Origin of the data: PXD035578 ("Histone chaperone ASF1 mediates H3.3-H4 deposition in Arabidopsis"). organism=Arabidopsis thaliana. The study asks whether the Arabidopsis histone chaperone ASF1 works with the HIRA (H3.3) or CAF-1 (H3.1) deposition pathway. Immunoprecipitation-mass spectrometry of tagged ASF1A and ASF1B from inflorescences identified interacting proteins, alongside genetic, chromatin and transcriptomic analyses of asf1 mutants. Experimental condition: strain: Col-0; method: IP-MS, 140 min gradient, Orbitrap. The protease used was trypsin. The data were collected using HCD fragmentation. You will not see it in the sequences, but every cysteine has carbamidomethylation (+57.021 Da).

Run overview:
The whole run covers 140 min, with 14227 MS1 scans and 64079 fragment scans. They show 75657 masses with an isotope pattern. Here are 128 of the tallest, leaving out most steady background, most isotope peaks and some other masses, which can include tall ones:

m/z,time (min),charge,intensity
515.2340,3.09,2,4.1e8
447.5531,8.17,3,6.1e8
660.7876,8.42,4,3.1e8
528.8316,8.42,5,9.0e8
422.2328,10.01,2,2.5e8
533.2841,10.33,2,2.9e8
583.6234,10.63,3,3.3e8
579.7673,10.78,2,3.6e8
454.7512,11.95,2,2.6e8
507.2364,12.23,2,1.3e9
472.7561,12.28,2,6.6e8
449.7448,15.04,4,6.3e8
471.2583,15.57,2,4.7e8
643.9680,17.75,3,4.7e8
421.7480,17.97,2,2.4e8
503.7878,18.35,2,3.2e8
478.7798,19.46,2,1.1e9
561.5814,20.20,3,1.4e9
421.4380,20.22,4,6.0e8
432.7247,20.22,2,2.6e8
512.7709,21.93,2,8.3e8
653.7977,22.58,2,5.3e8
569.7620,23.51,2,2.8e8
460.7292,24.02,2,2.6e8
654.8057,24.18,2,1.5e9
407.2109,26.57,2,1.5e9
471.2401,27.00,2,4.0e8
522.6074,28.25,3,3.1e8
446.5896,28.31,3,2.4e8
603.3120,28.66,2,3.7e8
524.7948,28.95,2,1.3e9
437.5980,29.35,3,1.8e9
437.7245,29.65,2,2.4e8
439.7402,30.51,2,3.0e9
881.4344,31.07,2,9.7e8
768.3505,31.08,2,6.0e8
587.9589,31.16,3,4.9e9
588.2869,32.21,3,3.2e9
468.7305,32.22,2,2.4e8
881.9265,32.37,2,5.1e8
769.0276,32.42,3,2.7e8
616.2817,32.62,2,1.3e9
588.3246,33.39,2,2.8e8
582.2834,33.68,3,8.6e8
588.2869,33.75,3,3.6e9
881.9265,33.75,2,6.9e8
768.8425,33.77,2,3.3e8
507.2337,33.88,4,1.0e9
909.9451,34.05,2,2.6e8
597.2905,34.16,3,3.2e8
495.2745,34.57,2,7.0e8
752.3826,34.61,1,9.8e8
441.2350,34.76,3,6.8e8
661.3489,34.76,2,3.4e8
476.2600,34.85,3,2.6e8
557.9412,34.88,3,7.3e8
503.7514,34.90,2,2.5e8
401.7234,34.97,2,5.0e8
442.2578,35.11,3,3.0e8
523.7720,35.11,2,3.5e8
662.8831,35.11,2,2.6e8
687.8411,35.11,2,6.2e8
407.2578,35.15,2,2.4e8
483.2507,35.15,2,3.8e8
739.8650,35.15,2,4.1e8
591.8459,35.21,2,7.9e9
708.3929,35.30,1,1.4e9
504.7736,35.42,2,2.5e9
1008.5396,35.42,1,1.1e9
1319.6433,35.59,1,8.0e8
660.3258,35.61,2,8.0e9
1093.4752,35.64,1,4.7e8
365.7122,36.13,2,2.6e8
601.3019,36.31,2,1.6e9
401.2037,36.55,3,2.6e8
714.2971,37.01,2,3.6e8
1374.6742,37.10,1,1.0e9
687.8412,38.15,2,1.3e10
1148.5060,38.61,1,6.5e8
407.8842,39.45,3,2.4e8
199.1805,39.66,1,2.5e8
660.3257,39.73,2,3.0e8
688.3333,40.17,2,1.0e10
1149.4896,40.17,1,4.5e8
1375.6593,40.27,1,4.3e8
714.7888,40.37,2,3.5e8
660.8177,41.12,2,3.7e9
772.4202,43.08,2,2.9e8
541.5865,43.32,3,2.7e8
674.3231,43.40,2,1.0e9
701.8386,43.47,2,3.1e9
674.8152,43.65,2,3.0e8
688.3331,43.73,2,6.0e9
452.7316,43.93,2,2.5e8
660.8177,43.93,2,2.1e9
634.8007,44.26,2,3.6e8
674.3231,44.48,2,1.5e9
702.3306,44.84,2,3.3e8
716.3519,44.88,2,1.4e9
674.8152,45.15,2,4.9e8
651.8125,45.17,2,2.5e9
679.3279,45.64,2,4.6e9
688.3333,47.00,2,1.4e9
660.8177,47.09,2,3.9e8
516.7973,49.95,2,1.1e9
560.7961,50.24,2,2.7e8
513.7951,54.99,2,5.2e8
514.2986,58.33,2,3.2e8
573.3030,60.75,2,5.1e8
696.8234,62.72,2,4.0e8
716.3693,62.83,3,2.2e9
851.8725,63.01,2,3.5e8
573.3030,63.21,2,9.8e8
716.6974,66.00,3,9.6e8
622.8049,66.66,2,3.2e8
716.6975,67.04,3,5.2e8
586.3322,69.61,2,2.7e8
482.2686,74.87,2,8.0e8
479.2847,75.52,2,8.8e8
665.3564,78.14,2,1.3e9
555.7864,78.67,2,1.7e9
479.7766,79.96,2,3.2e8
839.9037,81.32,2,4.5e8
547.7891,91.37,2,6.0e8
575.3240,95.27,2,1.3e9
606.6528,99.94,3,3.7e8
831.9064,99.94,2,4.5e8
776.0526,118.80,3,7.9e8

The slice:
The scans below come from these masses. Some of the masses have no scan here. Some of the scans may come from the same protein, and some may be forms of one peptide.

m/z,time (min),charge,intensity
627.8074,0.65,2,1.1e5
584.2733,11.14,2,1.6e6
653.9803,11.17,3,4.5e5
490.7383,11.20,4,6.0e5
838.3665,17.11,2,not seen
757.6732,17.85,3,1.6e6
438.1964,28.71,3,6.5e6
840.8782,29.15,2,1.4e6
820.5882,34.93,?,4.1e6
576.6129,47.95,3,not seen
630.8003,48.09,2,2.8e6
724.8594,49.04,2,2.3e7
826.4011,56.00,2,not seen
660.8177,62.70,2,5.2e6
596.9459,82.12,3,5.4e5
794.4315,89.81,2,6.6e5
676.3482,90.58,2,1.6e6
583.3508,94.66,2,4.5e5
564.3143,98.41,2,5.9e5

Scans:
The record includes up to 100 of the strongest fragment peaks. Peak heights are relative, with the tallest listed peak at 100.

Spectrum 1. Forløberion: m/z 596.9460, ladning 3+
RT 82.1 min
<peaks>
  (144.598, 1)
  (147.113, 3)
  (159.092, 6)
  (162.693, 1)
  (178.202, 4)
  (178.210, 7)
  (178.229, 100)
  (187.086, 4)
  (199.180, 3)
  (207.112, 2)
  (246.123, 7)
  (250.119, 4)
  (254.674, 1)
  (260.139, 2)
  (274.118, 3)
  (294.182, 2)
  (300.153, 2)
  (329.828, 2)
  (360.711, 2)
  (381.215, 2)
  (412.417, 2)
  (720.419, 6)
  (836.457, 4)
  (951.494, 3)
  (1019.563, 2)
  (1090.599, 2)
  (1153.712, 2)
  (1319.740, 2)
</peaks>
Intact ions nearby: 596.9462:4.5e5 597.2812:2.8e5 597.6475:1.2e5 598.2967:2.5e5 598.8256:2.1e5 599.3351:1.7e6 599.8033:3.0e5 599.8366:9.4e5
Annotation:
ion	m/z
y1 +K	147.11
y2 +F	294.18
y7	836.46
y8 +D	951.49
b2 +SW	274.12
y6-H2O++	381.22
a2	246.12
immonium W	159.09
Match: SWNYTWDGKEEVFK
ID confidence: 90%
Protein: Bet v I/Major latex protein domain-containing protein (At4g23680, A0A178V4S8)

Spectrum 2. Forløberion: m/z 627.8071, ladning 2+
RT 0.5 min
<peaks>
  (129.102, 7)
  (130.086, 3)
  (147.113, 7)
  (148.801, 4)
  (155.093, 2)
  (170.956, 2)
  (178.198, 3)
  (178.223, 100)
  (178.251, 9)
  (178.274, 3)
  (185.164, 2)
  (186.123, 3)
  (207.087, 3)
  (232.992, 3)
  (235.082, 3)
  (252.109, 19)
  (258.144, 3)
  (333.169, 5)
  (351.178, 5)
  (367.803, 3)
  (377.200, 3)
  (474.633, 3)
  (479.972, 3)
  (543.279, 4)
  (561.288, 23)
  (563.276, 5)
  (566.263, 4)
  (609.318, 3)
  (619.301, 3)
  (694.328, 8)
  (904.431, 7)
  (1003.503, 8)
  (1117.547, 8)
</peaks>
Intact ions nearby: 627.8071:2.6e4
Annotation:
ion	m/z
y1 +K	147.11
y3 +TE	377.20
y5 +PS	561.29
y8 +SQQ	904.43
y9 +V	1003.50
y10 +N	1117.55
b2 +HN	252.11
b3 +V	351.18
b5 +SQ	566.26
b6 +Q	694.33
y1-H2O	129.10
y1-NH3	130.09
y2-H2O	258.14
y5-H2O	543.28
b2-NH3	235.08
b3-H2O	333.17
precursor-NH3++	619.30
Match: HNVSQQPSTEK
ID confidence: 99%
Protein: hypothetical protein (AT9943_LOCUS5158, A0A7G2E802)

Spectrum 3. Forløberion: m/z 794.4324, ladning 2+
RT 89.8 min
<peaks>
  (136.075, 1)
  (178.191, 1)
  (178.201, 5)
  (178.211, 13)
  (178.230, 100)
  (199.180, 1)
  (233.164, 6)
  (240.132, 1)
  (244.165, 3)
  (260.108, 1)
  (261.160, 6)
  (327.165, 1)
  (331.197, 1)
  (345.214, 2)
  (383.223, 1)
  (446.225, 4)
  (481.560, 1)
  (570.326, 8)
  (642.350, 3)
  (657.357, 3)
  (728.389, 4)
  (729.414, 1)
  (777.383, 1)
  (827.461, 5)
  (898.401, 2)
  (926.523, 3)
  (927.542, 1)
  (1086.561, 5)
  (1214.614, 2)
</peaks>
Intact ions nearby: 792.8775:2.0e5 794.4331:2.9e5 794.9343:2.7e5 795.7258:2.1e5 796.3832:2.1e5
Annotation:
ion	m/z
y2 +PK	244.17
y3 +T	345.21
y6 +PGA	570.33
y7 +S	657.36
y8 +A	728.39
y9 +V	827.46
y10 +V	926.52
y11 +C	1086.56
y12 +Q	1214.61
b2 +FL	261.16
a2	233.16
int. PGAT	327.17
Match: FLLQCVVASPGATPK
ID confidence: 99%
Protein: Vesicle-associated protein 1-2 (PVA12, Q9SHC8)

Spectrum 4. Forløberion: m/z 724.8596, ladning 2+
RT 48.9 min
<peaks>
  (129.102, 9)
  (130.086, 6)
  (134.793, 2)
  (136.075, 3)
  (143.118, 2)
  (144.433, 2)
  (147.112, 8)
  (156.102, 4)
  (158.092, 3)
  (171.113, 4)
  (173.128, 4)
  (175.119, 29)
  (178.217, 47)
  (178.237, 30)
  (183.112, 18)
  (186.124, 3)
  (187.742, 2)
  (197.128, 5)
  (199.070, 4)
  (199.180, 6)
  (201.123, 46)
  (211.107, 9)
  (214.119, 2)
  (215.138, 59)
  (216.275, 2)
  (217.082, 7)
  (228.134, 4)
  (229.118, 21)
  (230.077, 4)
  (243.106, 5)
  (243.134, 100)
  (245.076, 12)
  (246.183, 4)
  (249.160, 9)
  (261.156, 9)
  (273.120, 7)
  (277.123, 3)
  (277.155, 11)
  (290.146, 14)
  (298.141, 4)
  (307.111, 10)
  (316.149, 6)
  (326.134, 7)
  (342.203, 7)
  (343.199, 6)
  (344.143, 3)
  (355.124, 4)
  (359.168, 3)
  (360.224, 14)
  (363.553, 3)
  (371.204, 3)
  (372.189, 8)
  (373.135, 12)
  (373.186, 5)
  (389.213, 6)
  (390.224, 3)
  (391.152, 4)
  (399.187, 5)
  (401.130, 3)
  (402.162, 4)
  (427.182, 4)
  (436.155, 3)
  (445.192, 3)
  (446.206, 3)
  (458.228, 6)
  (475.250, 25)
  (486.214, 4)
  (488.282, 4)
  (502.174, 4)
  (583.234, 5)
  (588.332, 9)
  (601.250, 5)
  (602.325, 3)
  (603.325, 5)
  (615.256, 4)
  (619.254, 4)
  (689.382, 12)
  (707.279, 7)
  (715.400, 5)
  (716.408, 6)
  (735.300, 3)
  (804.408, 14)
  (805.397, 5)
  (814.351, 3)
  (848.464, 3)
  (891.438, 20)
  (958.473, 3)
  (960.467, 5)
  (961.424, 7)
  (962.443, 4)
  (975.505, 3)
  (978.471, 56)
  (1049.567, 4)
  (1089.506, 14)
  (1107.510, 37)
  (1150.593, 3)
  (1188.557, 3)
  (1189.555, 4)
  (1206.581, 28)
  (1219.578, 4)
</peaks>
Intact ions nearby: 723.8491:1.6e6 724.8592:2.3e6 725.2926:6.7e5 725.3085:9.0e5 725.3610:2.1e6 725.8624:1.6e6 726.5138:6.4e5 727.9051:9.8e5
Annotation:
ion	m/z
y1 +K	147.11
y2 +V	246.18
y3 +N	360.22
y4 +D	475.25
y5 +I	588.33
y6 +T	689.38
y7 +D	804.41
y8 +S	891.44
y9 +S	978.47
y10 +E	1107.51
y11 +V	1206.58
b2 +LE	243.13
b3 +V	342.20
y1-H2O	129.10
y1-NH3	130.09
y3-NH3	343.20
y4-NH3	458.23
y9-H2O	960.47
y11-NH3	1189.56
a2	215.14
int. NV-CO	186.12
int. ES-H2O	199.07
int. EV-CO	201.12
int. EV-H2O	211.11
int. NV	214.12
int. ES	217.08
int. EV	229.12
int. DN	230.08
int. VES-H2O	298.14
int. VES	316.15
int. EVES	445.19
Match: LEVESSDTIDNVK
ID confidence: 99%
Protein: Ubiquitin-ribosomal protein eS31y fusion protein (RPS27AB, P59232) (or a close relative)

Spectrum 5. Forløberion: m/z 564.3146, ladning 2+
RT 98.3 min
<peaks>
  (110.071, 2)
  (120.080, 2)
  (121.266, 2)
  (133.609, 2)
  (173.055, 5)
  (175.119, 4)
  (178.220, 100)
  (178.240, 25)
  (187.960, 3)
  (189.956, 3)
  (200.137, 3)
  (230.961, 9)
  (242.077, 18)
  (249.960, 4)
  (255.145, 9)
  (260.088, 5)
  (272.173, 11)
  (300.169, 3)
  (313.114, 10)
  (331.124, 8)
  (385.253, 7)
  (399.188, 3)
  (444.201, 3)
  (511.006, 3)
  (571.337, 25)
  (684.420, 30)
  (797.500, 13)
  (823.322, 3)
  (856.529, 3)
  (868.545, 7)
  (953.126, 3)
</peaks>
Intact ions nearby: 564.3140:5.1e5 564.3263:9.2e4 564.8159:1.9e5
Annotation:
ion	m/z
y1 +R	175.12
y2 +P	272.17
y3 +I	385.25
y4 +W	571.34
y5 +I	684.42
y6 +I	797.50
y7 +A	868.55
b2 +DG	173.06
b3 +S	260.09
b4 +A	331.12
b5 +I	444.20
y2-NH3	255.15
b3-H2O	242.08
b4-H2O	313.11
int. IW	300.17
Match: DGSAIIWIPR
ID confidence: 99%
Protein: Bromo domain-containing protein (C24_LOCUS25021, A0A5S9YCR6)

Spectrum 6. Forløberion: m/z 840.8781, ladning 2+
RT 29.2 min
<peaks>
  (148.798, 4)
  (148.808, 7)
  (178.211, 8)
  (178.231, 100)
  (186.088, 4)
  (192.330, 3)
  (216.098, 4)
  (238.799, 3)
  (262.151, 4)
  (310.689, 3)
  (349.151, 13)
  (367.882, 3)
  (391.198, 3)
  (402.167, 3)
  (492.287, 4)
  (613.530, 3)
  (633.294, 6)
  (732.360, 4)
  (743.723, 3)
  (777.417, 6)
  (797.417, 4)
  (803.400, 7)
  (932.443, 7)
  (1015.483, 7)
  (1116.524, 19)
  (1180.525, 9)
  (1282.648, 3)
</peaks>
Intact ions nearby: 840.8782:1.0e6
Annotation:
ion	m/z
y2 +SR	262.15
y3 +E	391.20
y5 +QN	633.29
y6 +V	732.36
y7 +A	803.40
y8 +E	932.44
y10 +TM(+15.99)	1180.53
b4	402.17
y9-CH4SO	1015.48
y10-CH4SO	1116.52
Match: ADTNVTM(+15.99)EAVQNESR
ID confidence: 99%
Protein: PHD-type domain-containing protein (At3g15120, A0A384LN22)

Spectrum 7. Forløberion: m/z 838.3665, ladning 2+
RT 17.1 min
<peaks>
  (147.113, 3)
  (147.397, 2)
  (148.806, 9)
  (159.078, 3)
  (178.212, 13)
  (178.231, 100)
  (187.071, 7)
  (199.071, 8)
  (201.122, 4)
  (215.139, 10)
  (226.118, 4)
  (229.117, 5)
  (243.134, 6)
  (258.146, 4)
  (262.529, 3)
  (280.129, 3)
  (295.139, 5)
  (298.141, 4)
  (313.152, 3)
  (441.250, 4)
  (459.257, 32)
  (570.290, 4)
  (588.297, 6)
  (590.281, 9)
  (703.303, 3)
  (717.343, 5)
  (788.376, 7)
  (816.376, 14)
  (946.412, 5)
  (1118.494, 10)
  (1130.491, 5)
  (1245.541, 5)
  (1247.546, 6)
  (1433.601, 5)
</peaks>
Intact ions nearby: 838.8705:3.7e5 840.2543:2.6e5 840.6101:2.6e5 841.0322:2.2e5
Annotation:
ion	m/z
y1 +K	147.11
y4 +PSQ	459.26
y5 +E	588.30
y6 +E	717.34
y7 +A	788.38
y10 +SNE	1118.49
y11 +E	1247.55
y13 +GE	1433.60
b2 +LE	243.13
y2-NH3	258.15
y4-H2O	441.25
y5-H2O	570.29
a2	215.14
int. PSQ-H2O	295.14
int. PSQ	313.15
Match: LEGEESNEAEEPSQK
ID confidence: 99%
Protein: UBP1-associated protein 2A (UBA2A, Q9LES2)

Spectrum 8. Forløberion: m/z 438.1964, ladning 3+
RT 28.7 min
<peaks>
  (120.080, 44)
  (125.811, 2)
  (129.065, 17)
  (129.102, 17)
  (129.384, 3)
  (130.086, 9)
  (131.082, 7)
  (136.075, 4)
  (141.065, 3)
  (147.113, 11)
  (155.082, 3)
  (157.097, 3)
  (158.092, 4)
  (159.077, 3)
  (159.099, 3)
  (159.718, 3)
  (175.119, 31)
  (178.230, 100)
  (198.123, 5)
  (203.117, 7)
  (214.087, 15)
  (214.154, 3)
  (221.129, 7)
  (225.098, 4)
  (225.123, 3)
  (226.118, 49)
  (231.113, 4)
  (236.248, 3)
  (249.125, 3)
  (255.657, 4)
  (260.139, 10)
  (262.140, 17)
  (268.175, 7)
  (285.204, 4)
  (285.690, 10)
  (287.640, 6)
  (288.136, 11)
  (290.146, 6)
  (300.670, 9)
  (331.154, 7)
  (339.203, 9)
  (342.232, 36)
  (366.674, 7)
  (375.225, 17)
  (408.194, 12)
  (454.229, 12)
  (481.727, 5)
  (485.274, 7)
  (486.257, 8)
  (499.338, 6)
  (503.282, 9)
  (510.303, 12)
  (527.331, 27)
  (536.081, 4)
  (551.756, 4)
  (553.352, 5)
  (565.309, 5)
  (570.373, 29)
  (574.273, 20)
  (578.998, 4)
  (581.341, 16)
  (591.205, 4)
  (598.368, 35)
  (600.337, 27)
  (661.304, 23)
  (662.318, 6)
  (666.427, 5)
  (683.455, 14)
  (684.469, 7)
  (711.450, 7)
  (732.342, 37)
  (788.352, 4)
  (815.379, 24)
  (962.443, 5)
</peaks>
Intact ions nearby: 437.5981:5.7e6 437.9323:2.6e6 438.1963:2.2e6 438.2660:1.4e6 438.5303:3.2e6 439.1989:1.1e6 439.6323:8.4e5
Annotation:
ion	m/z
y1 +R	175.12
y2 +D	290.15
y4 +HF	574.27
y4++	287.64
y5 +S	661.30
y5++	331.15
y6 +A	732.34
y6++	366.67
b2 +GA	129.07
y7-CH4SO	815.38
y8-CH4SO	962.44
a3	158.09
immonium F	120.08
Match: GAGTFM(+15.99)ASHFDR
ID confidence: 99%
Protein: Ubiquitin-ribosomal protein eS31y fusion protein (RPS27AB, P59232) (or a close relative)

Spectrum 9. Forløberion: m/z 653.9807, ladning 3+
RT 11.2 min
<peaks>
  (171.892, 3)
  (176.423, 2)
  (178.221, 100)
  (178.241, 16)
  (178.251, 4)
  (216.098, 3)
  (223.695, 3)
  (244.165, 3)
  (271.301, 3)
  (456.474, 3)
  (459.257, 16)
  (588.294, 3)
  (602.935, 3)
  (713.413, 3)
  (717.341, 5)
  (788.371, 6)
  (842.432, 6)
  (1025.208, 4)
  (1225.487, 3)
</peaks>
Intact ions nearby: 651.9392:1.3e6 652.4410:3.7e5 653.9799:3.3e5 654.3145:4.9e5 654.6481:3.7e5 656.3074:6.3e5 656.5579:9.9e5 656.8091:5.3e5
Compared with scan 7, this peptide measures about 284.20 Da heavier. The peaks in common include that scan's y4, y5, y6 and y7.
Annotation:
ion	m/z
y4	459.26
y5 +E	588.29
y6 +E	717.34
y7 +A	788.37
b7	842.43
Match: RKLEGEESNEAEEPSQK
ID confidence: 90%
Protein: UBP1-associated protein 2A (UBA2A, Q9LES2)

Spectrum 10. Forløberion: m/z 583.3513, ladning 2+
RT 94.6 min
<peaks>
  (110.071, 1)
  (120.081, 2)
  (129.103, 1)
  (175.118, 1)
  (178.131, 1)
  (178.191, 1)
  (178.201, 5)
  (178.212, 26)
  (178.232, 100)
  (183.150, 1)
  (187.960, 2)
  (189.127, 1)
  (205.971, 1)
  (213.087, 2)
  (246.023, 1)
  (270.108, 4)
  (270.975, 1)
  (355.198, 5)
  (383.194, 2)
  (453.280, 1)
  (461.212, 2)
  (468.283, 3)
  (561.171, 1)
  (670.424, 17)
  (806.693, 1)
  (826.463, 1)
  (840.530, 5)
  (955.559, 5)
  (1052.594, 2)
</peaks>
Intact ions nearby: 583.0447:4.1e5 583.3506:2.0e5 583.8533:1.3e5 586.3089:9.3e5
Annotation:
ion	m/z
y1 +R	175.12
y6	670.42
y8 +GL	840.53
y9 +D	955.56
y10 +P	1052.59
b4	383.19
a2	183.15
a4	355.20
Match: LPDGLPVSVLR
ID confidence: 99%
Protein: Bromo domain-containing protein (C24_LOCUS25021, A0A5S9YCR6)

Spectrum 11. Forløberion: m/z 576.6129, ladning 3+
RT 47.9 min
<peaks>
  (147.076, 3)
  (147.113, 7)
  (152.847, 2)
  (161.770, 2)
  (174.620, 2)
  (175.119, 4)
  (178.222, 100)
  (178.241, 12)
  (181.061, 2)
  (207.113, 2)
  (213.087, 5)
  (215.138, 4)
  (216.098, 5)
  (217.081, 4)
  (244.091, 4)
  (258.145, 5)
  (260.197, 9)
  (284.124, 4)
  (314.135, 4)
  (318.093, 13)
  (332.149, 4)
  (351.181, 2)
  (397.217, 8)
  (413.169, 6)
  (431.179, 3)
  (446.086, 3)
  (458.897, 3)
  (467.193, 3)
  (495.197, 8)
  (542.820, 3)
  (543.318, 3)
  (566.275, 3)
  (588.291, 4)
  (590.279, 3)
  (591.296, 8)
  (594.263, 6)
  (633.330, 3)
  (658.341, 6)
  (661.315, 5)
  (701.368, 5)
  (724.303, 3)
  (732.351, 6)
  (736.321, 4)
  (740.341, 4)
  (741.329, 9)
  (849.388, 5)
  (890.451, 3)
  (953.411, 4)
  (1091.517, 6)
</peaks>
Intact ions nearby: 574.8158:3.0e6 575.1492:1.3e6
Annotation:
ion	m/z
y1 +Q	147.08
y3 +HI	397.22
y5 +GH	591.30
y8 +DAI	890.45
b2 +NE	244.09
b4 +NH	495.20
b5 +V	594.26
b6 +F	741.33
b8 +PD	953.41
b6-NH3	724.30
a2	216.10
Match: NENHVFPDAIGHHIQ
ID confidence: 99%
Protein: Bet v I/Major latex protein domain-containing protein (At4g23680, A0A178V4S8)

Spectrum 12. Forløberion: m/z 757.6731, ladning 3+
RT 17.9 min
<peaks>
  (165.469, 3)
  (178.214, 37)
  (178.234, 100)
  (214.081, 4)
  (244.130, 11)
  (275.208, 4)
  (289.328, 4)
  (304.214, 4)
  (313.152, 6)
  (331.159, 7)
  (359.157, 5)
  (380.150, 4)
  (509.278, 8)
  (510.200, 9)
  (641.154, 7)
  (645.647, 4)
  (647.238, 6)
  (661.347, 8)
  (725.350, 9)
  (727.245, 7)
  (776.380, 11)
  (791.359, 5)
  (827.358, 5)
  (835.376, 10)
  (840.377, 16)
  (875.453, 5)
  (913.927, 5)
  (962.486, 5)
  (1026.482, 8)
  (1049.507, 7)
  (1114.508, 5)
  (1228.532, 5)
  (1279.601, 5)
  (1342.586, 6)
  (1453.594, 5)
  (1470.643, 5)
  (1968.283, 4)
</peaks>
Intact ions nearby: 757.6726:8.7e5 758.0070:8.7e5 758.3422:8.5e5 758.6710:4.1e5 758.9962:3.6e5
Annotation: nothing assigned
Match: no reliable match

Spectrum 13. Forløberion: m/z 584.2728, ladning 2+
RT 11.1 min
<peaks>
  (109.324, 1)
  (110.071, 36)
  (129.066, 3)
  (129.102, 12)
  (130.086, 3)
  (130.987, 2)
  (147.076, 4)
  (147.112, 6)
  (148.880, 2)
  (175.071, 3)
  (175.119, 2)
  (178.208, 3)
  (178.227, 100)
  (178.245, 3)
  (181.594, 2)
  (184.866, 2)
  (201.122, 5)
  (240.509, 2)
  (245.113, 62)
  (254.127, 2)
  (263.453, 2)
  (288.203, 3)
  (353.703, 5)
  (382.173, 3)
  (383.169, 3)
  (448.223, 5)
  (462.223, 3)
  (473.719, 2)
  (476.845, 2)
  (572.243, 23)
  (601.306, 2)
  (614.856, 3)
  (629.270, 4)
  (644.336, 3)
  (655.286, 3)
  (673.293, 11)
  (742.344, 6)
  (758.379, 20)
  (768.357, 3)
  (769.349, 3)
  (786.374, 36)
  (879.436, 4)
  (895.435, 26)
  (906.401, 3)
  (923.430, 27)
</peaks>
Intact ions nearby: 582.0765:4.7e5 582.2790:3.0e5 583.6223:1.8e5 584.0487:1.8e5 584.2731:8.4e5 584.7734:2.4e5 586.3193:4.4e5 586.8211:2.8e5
Annotation:
ion	m/z
y2 +PE	245.11
y3 +H	382.17
y7	768.36
b5	572.24
b6 +T	673.29
b7 +L	786.37
b8 +H	923.43
b8++	462.22
b2-NH3	254.13
b3-NH3	383.17
b6-H2O	655.29
b7-NH3	769.35
b8-NH3	906.40
a7	758.38
a8	895.44
immonium H	110.07
Match: NREGDTLHPE
ID confidence: 99%
Protein: PHD-type domain-containing protein (At3g15120, A0A384LN22)

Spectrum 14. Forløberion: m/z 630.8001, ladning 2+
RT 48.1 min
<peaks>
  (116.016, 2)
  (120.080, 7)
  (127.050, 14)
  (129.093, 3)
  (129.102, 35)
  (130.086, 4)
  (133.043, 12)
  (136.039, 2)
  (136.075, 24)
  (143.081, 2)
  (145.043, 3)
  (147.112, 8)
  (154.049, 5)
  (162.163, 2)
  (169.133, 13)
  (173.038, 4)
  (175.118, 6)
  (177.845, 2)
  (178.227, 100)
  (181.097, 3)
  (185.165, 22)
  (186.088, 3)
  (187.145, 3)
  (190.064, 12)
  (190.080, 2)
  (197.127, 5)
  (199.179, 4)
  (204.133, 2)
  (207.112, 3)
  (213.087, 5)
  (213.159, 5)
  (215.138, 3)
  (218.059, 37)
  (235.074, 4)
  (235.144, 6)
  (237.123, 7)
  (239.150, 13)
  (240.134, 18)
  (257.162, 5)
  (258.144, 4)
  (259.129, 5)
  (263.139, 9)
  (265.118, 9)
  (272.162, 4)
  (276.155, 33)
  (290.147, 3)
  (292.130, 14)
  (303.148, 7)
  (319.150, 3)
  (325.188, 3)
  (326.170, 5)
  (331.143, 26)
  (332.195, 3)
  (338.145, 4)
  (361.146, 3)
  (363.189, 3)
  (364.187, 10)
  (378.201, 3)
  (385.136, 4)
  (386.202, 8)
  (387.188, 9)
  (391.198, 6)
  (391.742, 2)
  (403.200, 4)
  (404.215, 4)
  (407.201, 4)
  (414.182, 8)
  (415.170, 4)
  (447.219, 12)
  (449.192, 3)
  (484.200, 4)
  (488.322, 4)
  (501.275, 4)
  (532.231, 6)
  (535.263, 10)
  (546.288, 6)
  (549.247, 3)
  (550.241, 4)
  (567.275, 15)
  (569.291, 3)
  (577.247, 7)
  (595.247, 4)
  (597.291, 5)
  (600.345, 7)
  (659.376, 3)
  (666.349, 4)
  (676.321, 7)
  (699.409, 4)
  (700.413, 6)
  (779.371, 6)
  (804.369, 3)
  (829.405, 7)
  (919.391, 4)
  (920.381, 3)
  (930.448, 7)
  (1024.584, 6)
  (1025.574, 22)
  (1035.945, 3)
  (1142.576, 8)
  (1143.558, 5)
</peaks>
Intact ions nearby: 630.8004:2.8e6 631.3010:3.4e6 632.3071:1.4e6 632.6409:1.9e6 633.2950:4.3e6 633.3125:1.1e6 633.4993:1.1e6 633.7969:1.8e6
Annotation:
ion	m/z
y2 +KE	276.16
y3 +Q	404.22
y4 +Y	567.28
y5 +V	666.35
y6 +Y	829.41
y7 +T	930.45
b2 +CG	218.06
b3 +L	331.14
b5 +TY	595.25
y2-H2O	258.14
y2-NH3	259.13
y3-H2O	386.20
y3-NH3	387.19
y4-NH3	550.24
b4-H2O	414.18
b5-H2O	577.25
b6-H2O	676.32
a1	133.04
a2	190.06
a3	303.15
int. GLT	272.16
int. TYV	364.19
int. LTY	378.20
int. VYQ	391.20
immonium Y	136.08
Match: CGLTYVYQKE
ID confidence: 99%
Protein: Ubiquitin-ribosomal protein eS31y fusion protein (RPS27AB, P59232) (or a close relative)

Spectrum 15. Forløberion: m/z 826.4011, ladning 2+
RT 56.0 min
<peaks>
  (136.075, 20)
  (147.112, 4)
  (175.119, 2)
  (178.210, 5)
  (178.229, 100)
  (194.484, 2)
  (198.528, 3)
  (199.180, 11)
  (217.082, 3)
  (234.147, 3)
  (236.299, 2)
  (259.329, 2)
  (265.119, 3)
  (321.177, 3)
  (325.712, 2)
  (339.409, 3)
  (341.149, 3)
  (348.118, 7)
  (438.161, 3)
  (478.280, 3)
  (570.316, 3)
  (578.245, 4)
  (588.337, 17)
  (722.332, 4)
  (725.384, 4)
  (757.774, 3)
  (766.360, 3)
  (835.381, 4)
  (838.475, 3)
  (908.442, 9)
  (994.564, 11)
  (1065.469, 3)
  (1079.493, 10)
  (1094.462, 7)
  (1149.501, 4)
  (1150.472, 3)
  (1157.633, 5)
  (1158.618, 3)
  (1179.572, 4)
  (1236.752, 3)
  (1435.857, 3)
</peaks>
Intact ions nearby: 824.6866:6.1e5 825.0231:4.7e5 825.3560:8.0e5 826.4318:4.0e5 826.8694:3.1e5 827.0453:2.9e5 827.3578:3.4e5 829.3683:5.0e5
Annotation:
ion	m/z
y1 +K	147.11
y2 +S	234.15
y3 +S	321.18
y6 +PVA	588.34
y7 +H	725.38
y8 +L	838.48
y10 +GV	994.56
y11 +Y	1157.63
y6-H2O	570.32
b3-H2O	348.12
immonium Y	136.08
Match: DSYEYGVLHPVASSK
ID confidence: 99%
Protein: AT3g56990/F24I3_70 (EDA7, Q9M1J9)

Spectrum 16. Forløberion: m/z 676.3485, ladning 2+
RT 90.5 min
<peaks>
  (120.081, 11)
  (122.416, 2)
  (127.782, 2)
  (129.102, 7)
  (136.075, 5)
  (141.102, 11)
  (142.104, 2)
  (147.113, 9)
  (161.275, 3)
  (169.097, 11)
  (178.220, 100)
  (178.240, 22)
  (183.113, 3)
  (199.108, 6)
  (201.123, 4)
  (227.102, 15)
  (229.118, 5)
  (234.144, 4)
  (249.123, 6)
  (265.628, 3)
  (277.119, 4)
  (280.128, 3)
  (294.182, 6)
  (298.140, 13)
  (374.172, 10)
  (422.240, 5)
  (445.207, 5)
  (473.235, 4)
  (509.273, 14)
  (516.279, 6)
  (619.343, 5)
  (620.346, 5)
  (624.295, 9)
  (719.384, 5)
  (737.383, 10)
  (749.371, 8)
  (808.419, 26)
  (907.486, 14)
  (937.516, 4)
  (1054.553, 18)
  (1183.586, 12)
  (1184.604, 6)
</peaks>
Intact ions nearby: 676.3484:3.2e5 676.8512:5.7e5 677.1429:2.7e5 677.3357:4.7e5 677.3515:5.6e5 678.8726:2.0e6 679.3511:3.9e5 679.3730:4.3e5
Annotation:
ion	m/z
y1 +K	147.11
y2 +F	294.18
y4 +GA	422.24
y5 +S	509.27
y6 +D	624.30
y7 +L	737.38
y8 +A	808.42
y9 +V	907.49
y10 +F	1054.55
y11 +E	1183.59
b2 +AP	169.10
b3 +E	298.14
b4 +F	445.21
y1-H2O	129.10
b3-H2O	280.13
a2	141.10
int. PE-CO	199.11
int. LD-CO	201.12
int. PE	227.10
int. LD	229.12
int. EF-CO	249.12
int. EF	277.12
int. PEF	374.17
int. PEFV	473.24
immonium F	120.08
a2 M+1	142.10
Match: APEFVALDSGAFK
ID confidence: 99%
Protein: Single-stranded DNA-binding protein WHY1, chloroplastic (WHY1, Q9M9S3)

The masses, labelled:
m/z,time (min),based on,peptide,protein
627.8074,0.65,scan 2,HNVSQQPSTEK,hypothetical protein (A0A7G2E802)
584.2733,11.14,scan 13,NREGDTLHPE,PHD-type domain-containing protein (A0A384LN22)
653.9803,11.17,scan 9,RKLEGEESNEAEEPSQK,UBA2A
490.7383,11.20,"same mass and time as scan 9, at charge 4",RKLEGEESNEAEEPSQK,UBA2A
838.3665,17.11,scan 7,LEGEESNEAEEPSQK,UBA2A
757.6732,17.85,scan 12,unlabelled,-
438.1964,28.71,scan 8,GAGTFM(+15.99)ASHFDR,RPS27AB (or a close relative)
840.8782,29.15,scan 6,ADTNVTM(+15.99)EAVQNESR,PHD-type domain-containing protein (A0A384LN22)
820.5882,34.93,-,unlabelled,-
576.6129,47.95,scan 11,NENHVFPDAIGHHIQ,Bet v I/Major latex protein domain-containing protein (A0A178V4S8)
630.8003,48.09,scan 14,CGLTYVYQKE,RPS27AB (or a close relative)
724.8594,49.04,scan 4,LEVESSDTIDNVK,RPS27AB (or a close relative)
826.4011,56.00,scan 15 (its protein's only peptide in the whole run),DSYEYGVLHPVASSK,EDA7 (rests on one peptide)
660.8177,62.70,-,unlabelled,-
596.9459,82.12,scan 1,SWNYTWDGKEEVFK,Bet v I/Major latex protein domain-containing protein (A0A178V4S8)
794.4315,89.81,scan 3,FLLQCVVASPGATPK,PVA12
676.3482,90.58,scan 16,APEFVALDSGAFK,WHY1
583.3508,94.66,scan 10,LPDGLPVSVLR,Bromo domain-containing protein (A0A5S9YCR6)
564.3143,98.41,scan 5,DGSAIIWIPR,Bromo domain-containing protein (A0A5S9YCR6)

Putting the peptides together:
- Scans 1 and 11: 2 peptides of Bet v I/Major latex protein domain-containing protein (At4g23680, A0A178V4S8). These scans cover residues 26-40 and 57-70 of its 151 residues.
- Scans 4, 8 and 14: 3 peptides of Ubiquitin-ribosomal protein eS31y fusion protein (RPS27AB, P59232). These scans cover residues 15-27, 127-138 and 144-153 of its 157 residues. Each could also come from a close relative.
- Scans 5 and 10: 2 peptides of Bromo domain-containing protein (C24_LOCUS25021, A0A5S9YCR6). These scans cover residues 351-361 and 529-538 of its 1712 residues.
- Scans 6 and 13: 2 peptides of PHD-type domain-containing protein (At3g15120, A0A384LN22). These scans cover residues 294-308 and 397-406 of its 1964 residues.
- Scans 7 and 9: 2 peptides of UBP1-associated protein 2A (UBA2A, Q9LES2). These scans cover residues 5-21 of its 478 residues.